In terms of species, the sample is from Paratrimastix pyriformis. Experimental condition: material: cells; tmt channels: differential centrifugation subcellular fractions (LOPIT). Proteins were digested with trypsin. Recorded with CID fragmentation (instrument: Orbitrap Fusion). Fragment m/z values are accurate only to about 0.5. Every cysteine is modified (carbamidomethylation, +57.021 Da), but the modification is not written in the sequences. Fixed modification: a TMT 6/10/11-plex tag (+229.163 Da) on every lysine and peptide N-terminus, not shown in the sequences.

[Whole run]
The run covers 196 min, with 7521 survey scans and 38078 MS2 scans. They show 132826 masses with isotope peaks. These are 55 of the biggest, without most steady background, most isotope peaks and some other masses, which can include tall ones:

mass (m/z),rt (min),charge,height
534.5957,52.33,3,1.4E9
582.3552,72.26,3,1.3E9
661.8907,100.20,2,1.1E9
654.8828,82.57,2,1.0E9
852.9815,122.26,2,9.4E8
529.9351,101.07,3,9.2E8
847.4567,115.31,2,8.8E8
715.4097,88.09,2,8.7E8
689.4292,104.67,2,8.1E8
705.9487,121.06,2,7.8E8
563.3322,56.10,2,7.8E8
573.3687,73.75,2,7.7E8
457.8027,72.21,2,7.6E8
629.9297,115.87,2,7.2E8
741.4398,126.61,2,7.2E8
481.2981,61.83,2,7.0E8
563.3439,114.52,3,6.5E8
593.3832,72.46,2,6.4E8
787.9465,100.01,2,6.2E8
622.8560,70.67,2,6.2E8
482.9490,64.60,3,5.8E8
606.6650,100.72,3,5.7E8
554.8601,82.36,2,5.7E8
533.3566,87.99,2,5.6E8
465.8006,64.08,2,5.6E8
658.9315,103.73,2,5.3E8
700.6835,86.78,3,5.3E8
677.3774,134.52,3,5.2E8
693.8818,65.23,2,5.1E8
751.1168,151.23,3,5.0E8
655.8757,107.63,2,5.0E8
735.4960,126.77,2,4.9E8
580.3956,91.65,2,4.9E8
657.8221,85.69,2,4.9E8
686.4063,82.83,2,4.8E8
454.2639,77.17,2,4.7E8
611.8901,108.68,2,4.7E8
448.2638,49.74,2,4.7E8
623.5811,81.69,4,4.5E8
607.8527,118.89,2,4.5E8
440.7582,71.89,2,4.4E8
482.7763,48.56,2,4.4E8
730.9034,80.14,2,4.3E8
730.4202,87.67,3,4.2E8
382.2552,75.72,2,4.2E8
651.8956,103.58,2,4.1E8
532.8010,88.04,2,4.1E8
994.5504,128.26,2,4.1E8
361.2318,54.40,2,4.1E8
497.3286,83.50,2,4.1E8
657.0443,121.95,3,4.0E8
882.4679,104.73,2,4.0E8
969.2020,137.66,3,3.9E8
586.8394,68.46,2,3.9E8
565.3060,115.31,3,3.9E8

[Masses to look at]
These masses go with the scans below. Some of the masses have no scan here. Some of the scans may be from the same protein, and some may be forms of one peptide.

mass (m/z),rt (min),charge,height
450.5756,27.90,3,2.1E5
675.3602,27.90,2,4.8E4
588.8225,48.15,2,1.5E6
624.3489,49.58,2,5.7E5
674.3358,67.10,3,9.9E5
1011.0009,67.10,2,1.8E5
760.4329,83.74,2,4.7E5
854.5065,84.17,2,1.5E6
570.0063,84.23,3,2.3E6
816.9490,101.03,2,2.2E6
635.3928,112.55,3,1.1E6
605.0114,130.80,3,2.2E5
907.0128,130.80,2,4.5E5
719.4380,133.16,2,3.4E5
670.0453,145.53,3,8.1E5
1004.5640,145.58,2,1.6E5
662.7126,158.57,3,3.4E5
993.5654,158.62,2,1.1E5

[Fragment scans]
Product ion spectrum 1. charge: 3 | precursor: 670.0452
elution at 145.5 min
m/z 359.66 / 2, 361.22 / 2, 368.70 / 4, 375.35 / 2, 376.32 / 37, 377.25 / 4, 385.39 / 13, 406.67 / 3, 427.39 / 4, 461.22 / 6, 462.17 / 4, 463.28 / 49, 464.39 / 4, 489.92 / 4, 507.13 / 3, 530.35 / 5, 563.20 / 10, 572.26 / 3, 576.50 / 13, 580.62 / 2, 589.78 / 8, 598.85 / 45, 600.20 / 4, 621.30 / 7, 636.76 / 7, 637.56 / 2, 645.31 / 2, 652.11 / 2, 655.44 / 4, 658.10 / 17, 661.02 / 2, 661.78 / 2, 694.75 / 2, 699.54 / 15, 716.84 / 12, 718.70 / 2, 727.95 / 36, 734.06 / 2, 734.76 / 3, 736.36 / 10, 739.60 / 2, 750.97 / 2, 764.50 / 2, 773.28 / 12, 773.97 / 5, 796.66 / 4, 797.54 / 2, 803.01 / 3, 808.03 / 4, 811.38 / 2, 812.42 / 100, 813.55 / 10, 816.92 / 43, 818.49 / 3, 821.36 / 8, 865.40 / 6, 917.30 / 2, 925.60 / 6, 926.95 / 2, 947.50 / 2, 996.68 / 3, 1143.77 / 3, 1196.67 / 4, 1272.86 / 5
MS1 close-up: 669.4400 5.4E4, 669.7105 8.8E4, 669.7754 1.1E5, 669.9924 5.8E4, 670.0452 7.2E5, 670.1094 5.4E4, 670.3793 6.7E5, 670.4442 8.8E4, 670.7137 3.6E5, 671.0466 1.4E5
Rank 1: ALADVLPSFECLSK, 0.99
Assignments: y1+ = 376.32, y1+ M+1 = 377.25, y2+ = 463.28, y2+ M+1 = 464.39, b9-H2O++ = 563.20, y3+ = 576.50, y8-H2O++ = 589.78, y8++ = 598.85, y9++ = 655.44, b5+ = 699.54, b11++ = 716.84, y4+ = 736.36, b12++ = 773.28, b6+ = 812.42, b6+ M+1 = 813.55, b13++ = 816.92, y5+ = 865.40, b8+ = 996.68, b9+ = 1143.77, y8+ = 1196.67, b10+ = 1272.86

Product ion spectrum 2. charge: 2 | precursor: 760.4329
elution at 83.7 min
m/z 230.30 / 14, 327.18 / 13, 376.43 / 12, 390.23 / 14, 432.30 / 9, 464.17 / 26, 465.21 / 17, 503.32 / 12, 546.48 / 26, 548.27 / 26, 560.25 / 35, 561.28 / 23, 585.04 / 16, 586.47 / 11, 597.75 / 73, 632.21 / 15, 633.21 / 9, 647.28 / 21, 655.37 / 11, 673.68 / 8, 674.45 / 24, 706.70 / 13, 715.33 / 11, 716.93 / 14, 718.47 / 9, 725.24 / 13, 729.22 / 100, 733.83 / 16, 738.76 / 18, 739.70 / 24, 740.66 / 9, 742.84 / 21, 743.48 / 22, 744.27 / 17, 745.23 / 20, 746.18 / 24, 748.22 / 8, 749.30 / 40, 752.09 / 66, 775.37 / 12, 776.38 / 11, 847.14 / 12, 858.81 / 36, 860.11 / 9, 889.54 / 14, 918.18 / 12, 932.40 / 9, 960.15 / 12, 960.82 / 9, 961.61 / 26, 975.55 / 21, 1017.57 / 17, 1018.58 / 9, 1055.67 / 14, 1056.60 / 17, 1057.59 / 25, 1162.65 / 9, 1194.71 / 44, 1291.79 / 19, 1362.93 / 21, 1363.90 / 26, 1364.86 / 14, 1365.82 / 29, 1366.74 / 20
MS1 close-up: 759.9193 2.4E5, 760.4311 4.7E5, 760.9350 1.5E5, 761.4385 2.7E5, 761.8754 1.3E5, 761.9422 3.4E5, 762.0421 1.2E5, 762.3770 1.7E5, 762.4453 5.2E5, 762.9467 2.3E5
Rank 1: CIELTNPSK, 0.90
Assignments: y1+ = 376.43, b1+ = 390.23, b2+ = 503.32, y3+ = 560.25, b3+ = 632.21, y4+ = 674.45, b4+ = 745.23, y5+ = 775.37, y7+ = 1017.57, y7+ M+1 = 1018.58, b7+ = 1057.59

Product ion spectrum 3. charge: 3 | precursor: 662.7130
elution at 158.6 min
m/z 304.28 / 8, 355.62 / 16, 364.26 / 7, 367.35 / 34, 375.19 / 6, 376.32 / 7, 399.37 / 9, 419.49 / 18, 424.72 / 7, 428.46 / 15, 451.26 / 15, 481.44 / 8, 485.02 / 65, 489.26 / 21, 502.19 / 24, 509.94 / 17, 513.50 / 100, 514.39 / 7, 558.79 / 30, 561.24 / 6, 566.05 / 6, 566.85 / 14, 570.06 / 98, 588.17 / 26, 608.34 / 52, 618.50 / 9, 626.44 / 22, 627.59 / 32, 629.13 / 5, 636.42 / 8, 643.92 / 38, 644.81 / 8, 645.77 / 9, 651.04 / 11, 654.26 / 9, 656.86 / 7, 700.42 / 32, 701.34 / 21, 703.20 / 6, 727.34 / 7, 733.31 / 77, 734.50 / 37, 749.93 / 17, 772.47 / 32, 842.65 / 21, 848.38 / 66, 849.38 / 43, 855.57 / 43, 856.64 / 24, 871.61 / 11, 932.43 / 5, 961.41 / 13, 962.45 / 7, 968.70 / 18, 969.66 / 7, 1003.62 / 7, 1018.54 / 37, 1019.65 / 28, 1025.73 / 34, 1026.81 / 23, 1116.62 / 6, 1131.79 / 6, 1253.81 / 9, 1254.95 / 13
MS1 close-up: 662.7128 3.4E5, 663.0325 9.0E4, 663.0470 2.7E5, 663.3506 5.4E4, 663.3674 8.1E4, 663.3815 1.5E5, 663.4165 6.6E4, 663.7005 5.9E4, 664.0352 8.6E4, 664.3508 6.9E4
Rank 1: LGLLTQLGIDPGQFER, 0.99
Assignments: y2+ = 304.28, b5++ = 364.26, y6++ = 367.35, y7++ = 424.72, b6++ = 428.46, y3+ = 451.26, y8++ = 481.44, b7++ = 485.02, y9++ = 509.94, b8++ = 513.50, b9++ = 570.06, b10-H2O++ = 618.50, b4+ = 626.44, b10++ = 627.59, y5+ = 636.42, parent-H2O+++ = 656.86, y6+ = 733.31, y6+ M+1 = 734.50, y7+ = 848.38, y7+ M+1 = 849.38, b6+ = 855.57, b6+ M+1 = 856.64, y8+ = 961.41, y8+ M+1 = 962.45, b7+ = 968.70, b7+ M+1 = 969.66, y9+ = 1018.54, y9+ M+1 = 1019.65, b8+ = 1025.73, b8+ M+1 = 1026.81, y10+ = 1131.79, b10+ = 1253.81

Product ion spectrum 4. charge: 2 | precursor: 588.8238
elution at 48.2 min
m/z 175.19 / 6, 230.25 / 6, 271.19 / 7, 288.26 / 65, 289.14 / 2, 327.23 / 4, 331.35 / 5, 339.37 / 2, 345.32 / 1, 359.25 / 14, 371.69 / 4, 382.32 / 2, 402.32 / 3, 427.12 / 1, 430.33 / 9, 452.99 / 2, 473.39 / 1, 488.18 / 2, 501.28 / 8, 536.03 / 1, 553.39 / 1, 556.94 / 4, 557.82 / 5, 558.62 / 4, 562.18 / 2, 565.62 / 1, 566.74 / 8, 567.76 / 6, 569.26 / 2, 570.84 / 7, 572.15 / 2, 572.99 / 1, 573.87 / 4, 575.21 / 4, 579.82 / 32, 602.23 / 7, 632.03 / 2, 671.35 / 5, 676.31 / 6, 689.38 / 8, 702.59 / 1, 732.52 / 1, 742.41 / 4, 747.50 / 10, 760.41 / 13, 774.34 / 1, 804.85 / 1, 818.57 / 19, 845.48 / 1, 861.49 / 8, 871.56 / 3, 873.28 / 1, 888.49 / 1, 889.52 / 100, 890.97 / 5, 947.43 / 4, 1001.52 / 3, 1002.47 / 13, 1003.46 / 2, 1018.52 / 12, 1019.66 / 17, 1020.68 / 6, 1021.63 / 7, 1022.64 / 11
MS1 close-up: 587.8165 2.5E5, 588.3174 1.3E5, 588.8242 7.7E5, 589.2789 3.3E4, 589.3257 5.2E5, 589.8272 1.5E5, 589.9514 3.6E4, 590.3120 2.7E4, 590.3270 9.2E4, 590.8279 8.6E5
Rank 1: EAATSAELR, 0.99
Assignments: y1+ = 175.19, y2-NH3+ = 271.19, y2+ = 288.26, a1+ = 331.35, b1+ = 359.25, a2+ = 402.32, b2+ = 430.33, b3+ = 501.28, parent-H2O++ = 579.82, b4+ = 602.23, b5-H2O+ = 671.35, y6+ = 676.31, b5+ = 689.38, b6-H2O+ = 742.41, y7+ = 747.50, b6+ = 760.41, y8+ = 818.57, a7+ = 861.49, b7-H2O+ = 871.56, b7+ = 889.52, b8+ = 1002.47, b8+ M+1 = 1003.46

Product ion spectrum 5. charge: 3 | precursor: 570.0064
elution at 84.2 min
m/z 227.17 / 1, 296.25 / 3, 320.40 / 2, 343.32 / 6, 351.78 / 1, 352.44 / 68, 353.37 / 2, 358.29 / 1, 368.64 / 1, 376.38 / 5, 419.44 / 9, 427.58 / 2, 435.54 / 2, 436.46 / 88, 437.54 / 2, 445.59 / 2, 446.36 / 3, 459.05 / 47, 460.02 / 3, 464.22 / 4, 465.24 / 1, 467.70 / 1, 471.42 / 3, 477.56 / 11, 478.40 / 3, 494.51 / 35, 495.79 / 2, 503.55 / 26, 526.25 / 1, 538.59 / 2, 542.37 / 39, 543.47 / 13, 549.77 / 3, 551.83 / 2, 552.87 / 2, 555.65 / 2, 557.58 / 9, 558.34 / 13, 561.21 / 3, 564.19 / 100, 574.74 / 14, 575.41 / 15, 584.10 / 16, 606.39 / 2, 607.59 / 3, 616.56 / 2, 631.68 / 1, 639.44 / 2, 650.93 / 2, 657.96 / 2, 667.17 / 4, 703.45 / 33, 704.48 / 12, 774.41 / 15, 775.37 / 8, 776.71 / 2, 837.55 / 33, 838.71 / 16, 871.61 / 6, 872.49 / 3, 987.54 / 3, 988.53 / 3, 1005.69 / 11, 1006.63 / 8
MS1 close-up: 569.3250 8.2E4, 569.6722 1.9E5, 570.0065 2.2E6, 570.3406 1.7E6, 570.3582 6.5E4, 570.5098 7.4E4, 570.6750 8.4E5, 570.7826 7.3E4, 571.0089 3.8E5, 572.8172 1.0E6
Rank 1: GALAPPTPAPETK, 0.99
Assignments: y4++ = 352.44, y1+ = 376.38, b7++ = 419.44, y6++ = 436.46, b8-H2O++ = 459.05, b3+ = 471.42, y2+ = 477.56, y2+ M+1 = 478.40, b9-H2O++ = 494.51, b9++ = 503.55, b4+ = 542.37, b4+ M+1 = 543.47, parent-H2O+++ = 564.19, y9++ = 584.10, y3+ = 606.39, b11-H2O++ = 607.59, b12-H2O++ = 657.96, y4+ = 703.45, y4+ M+1 = 704.48, y5+ = 774.41, y5+ M+1 = 775.37, b7+ = 837.55, b7+ M+1 = 838.71, y6+ = 871.61, y6+ M+1 = 872.49, b9-H2O+ = 987.54, b9+ = 1005.69, b9+ M+1 = 1006.63

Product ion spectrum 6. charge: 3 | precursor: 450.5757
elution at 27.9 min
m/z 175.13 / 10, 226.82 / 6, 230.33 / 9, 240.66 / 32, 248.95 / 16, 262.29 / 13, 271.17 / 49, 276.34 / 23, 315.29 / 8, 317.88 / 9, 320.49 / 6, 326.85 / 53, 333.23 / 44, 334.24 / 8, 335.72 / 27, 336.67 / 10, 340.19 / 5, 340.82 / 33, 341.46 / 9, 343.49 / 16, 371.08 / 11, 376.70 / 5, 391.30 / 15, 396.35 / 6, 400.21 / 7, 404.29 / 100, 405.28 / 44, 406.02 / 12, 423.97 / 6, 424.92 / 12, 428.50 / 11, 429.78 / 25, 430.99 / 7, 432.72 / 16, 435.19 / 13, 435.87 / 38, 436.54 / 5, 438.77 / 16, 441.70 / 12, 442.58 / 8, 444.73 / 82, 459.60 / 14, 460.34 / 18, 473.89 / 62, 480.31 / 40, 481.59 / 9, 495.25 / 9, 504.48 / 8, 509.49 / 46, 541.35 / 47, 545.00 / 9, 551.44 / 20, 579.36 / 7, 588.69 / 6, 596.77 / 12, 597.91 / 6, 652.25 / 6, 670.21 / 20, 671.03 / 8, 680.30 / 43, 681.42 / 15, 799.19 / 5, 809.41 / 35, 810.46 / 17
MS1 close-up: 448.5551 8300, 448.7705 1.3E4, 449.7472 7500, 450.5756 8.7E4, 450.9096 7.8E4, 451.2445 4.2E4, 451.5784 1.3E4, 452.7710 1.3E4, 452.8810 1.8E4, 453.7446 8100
Rank 1: IHAEEHAASR, 0.99
Assignments: y1+ = 175.13, b2++ = 240.66, y2+ = 262.29, y5++ = 271.17, b3++ = 276.34, a1+ or y3-H2O+ = 315.29, y3+ = 333.23, y6++ = 335.72, b4++ = 340.82, b5-H2O++ = 396.35, y7++ = 400.21, y4+ = 404.29, y8++ = 435.87, parent-H2O+++ = 444.73, b6++ = 473.89, b2+ = 480.31, y9++ = 504.48, b7++ = 509.49, y5+ = 541.35, b8++ = 545.00, b3+ = 551.44, b9-H2O++ = 579.36, b9++ = 588.69, y6+ = 670.21, y6+ M+1 = 671.03, b4+ = 680.30, b4+ M+1 = 681.42, b5+ = 809.41, b5+ M+1 = 810.46

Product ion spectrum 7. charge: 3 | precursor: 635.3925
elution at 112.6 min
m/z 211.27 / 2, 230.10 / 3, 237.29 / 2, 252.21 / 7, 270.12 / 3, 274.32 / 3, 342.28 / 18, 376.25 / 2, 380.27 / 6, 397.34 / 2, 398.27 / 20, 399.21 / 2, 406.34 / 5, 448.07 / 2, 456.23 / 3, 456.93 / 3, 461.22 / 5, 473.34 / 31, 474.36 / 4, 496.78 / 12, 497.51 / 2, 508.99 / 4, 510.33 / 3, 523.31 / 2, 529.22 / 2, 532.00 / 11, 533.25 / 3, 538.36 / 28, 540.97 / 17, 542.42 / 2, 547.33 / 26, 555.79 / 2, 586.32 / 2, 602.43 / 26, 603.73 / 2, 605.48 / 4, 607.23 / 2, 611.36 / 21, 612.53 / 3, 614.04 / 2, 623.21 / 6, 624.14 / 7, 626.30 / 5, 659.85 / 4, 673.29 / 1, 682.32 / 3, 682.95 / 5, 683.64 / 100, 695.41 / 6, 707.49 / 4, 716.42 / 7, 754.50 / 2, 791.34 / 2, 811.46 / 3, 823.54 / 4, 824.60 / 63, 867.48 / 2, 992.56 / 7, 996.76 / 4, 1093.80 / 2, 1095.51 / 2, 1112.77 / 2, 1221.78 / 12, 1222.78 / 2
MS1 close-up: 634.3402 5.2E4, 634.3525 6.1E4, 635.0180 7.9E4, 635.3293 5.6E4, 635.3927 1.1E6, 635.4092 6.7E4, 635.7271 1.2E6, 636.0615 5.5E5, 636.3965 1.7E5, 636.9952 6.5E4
Rank 1: LLPAAEPATQPLPK, 0.99
Assignments: y4++ = 342.28, y1+ = 376.25, y5++ = 406.34, y6++ = 456.93, y2+ = 473.34, y2+ M+1 = 474.36, b8++ = 496.78, y8-H2O++ = 532.00, b9-H2O++ = 538.36, y8++ = 540.97, b9++ = 547.33, y3+ = 586.32, b10-H2O++ = 602.43, y9++ = 605.48, b10++ = 611.36, b11++ = 659.85, y4+ = 683.64, b5+ = 695.41, b12-H2O++ = 707.49, y5+ = 811.46, b6+ = 824.60, b8+ = 992.56, b9+ = 1093.80, b10+ = 1221.78, b10+ M+1 = 1222.78

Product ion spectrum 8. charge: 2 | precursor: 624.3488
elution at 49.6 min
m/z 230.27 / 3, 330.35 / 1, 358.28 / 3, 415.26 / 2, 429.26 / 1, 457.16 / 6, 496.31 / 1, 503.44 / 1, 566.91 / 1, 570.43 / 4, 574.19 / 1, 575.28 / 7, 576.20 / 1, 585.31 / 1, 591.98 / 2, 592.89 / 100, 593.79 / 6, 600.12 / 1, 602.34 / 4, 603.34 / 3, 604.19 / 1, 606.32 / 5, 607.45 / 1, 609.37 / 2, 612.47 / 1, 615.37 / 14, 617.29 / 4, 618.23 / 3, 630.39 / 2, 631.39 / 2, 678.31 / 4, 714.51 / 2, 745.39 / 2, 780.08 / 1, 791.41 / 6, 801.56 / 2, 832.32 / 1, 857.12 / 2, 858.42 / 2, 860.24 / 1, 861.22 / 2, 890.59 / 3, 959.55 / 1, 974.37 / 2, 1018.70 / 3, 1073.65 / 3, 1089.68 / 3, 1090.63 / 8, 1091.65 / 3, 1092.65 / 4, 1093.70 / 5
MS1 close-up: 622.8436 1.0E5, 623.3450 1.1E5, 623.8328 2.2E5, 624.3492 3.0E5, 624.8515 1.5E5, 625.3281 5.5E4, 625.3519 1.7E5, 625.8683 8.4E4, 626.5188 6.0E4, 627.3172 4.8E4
Rank 1: GAVLGSSGTGGR, 0.98
Assignments: b2+ = 358.28, b4+ = 570.43, b5-H2O+ = 609.37, parent-H2O++ = 615.37, y8+ = 678.31, b6+ = 714.51, y9+ = 791.41, b7+ = 801.56, b8+ = 858.42, y10+ = 890.59, b9+ = 959.55, b11+ = 1073.65

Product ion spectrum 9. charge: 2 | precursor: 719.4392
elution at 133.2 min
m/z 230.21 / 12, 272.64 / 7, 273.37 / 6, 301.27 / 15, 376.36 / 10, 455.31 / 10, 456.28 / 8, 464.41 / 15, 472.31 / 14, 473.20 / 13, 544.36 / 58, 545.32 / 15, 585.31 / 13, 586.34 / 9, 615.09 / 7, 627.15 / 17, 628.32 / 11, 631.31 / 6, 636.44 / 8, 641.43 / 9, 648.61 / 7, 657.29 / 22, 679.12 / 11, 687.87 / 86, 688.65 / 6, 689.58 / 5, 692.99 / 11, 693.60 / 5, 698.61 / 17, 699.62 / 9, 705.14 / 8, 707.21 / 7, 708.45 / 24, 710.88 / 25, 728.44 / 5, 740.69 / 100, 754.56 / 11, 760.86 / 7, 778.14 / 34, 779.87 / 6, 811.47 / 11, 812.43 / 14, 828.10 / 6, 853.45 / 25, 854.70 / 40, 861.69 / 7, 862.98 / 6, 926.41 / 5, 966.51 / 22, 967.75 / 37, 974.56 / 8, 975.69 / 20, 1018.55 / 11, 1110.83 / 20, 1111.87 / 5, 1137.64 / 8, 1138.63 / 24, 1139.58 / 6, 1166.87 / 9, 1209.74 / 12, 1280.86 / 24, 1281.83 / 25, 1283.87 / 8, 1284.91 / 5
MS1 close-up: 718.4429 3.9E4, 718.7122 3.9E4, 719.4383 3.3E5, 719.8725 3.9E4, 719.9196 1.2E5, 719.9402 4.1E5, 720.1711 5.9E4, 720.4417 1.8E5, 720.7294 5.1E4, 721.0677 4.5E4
Rank 1: AYYLILPSIR, 0.99
Assignments: a1+ = 273.37, b1+ = 301.27, y4-NH3+ = 455.31, b2+ = 464.41, y4+ = 472.31, y5+ = 585.31, b3+ = 627.15, y6+ = 698.61, y6+ M+1 = 699.62, b4+ = 740.69, y7+ = 811.47, b5+ = 853.45, b6+ = 966.51, y8+ = 974.56, y9+ = 1137.64

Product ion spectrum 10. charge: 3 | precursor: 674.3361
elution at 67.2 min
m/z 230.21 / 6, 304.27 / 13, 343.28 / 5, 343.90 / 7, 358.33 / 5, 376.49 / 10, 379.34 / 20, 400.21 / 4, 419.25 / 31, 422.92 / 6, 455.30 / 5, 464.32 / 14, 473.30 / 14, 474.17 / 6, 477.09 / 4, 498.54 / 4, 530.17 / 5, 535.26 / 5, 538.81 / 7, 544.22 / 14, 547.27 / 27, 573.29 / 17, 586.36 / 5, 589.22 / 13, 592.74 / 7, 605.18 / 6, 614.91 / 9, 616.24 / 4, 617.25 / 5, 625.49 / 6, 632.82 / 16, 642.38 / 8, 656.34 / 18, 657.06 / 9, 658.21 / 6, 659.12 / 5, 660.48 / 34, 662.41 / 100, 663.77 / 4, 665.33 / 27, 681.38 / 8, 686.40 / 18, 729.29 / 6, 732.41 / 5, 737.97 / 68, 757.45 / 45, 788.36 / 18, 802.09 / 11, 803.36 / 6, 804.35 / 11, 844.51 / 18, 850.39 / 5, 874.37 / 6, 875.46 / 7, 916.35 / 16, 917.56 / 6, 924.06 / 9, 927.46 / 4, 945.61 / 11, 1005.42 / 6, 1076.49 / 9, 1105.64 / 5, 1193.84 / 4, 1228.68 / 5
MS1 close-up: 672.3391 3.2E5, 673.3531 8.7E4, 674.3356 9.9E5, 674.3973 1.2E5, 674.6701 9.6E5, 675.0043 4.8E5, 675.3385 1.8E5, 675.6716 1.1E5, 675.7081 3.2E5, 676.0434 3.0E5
Rank 1: QSQLASTCQQLQDER, 0.99
Assignments: y2+ = 304.27, b1+ = 358.33, b5++ = 379.34, y3+ = 419.25, b7-H2O++ = 464.32, b7++ = 473.30, y8++ = 538.81, b8-H2O++ = 544.22, y4+ = 547.27, b3+ = 573.29, y9++ = 589.22, b9++ = 617.25, y10++ = 632.82, y5-H2O+ = 642.38, y5+ = 660.48, b10++ = 681.38, b4+ = 686.40, b11++ = 737.97, b5+ = 757.45, y6+ = 788.36, b12++ = 802.09, b6+ = 844.51, b13-H2O++ = 850.39, y7+ = 916.35, b14++ = 924.06, b7+ = 945.61, y8+ = 1076.49, b8+ = 1105.64

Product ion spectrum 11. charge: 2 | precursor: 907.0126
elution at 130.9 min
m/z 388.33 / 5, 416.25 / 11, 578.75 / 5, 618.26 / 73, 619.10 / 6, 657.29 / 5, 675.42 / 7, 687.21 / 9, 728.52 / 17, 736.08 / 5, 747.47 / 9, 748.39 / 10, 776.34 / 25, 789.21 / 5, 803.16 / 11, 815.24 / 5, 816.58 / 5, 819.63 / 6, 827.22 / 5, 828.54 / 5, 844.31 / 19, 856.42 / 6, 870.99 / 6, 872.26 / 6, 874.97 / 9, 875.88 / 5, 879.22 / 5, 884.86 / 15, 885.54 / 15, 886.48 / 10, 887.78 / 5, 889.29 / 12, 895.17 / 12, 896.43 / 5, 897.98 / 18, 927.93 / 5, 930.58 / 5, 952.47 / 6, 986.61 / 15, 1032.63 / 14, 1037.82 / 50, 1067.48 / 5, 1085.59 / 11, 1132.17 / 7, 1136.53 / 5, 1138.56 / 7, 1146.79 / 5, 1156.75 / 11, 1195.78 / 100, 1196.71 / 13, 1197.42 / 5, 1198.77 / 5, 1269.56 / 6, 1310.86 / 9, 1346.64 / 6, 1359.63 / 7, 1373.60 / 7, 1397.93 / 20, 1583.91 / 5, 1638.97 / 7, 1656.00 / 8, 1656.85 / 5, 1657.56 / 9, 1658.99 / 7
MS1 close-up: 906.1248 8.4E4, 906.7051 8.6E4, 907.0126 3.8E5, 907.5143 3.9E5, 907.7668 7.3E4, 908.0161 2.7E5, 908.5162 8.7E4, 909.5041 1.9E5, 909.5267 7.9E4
Rank 1: WSDGTPLVALQQIR, 0.99
Assignments: a1+ = 388.33, y3+ or b1+ = 416.25, b3+ = 618.26, b3+ M+1 = 619.10, b4+ = 675.42, y6+ = 728.52, a5+ = 748.39, b5+ = 776.34, parent-H2O++ = 897.98, b7+ = 986.61, y9+ = 1037.82, b8+ = 1085.59, b9+ = 1156.75, y11+ = 1195.78, y11+ M+1 = 1196.71, y12+ = 1310.86, y13+ or b11+ = 1397.93, b13+ = 1638.97

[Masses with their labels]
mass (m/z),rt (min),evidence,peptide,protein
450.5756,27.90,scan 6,IHAEEHAASR,F-box domain-containing protein (A0ABQ8UV29)
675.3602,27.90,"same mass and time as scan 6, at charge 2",IHAEEHAASR,F-box domain-containing protein (A0ABQ8UV29)
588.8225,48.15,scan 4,EAATSAELR,Uncharacterized protein (A0ABQ8UME4)
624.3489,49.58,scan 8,GAVLGSSGTGGR,Flagellar associated protein (A0ABQ8U8S0)
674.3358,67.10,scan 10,QSQLASTCQQLQDER,Uncharacterized protein (A0ABQ8UME4)
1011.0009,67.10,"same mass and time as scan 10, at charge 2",QSQLASTCQQLQDER,Uncharacterized protein (A0ABQ8UME4)
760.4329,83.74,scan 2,CIELTNPSK,Flagellar associated protein (A0ABQ8U8S0)
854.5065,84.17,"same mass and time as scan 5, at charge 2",GALAPPTPAPETK,F-box domain-containing protein (A0ABQ8UV29)
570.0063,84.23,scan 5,GALAPPTPAPETK,F-box domain-containing protein (A0ABQ8UV29)
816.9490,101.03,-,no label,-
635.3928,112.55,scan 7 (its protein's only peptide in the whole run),LLPAAEPATQPLPK,Major facilitator superfamily (MFS) profile domain-containing protein (A0ABQ8UZ82) (rests on one peptide)
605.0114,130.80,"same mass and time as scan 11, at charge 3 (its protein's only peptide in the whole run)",WSDGTPLVALQQIR,Inner dynein arm light chain (A0ABQ8UNJ6) (rests on one peptide)
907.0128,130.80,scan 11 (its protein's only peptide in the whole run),WSDGTPLVALQQIR,Inner dynein arm light chain (A0ABQ8UNJ6) (rests on one peptide)
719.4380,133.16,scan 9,AYYLILPSIR,F-box domain-containing protein (A0ABQ8UV29)
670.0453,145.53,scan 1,ALADVLPSFECLSK,cAMP-specific phosphodiesterase (A0ABQ8UTM4)
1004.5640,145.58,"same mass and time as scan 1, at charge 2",ALADVLPSFECLSK,cAMP-specific phosphodiesterase (A0ABQ8UTM4)
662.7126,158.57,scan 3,LGLLTQLGIDPGQFER,cAMP-specific phosphodiesterase (A0ABQ8UTM4)
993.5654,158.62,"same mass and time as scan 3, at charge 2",LGLLTQLGIDPGQFER,cAMP-specific phosphodiesterase (A0ABQ8UTM4)

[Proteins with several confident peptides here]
- Scans 1 and 3: 2 peptides of cAMP-specific phosphodiesterase (PAPYR_2944, A0ABQ8UTM4). These scans cover residues 524-539 and 883-896 of its 932 residues.
- Scans 2 and 8: 2 peptides of Flagellar associated protein (PAPYR_9295, A0ABQ8U8S0). These scans cover residues 111-119 and 1486-1497 of its 1511 residues.
- Scans 4 and 10: 2 peptides of Uncharacterized protein (PAPYR_4969, A0ABQ8UME4). These scans cover residues 740-754 and 899-907 of its 1233 residues.
- Scans 5, 6 and 9: 3 peptides of F-box domain-containing protein (PAPYR_180, A0ABQ8UV29). These scans cover residues 670-679, 1099-1108 and 1608-1620 of its 2079 residues.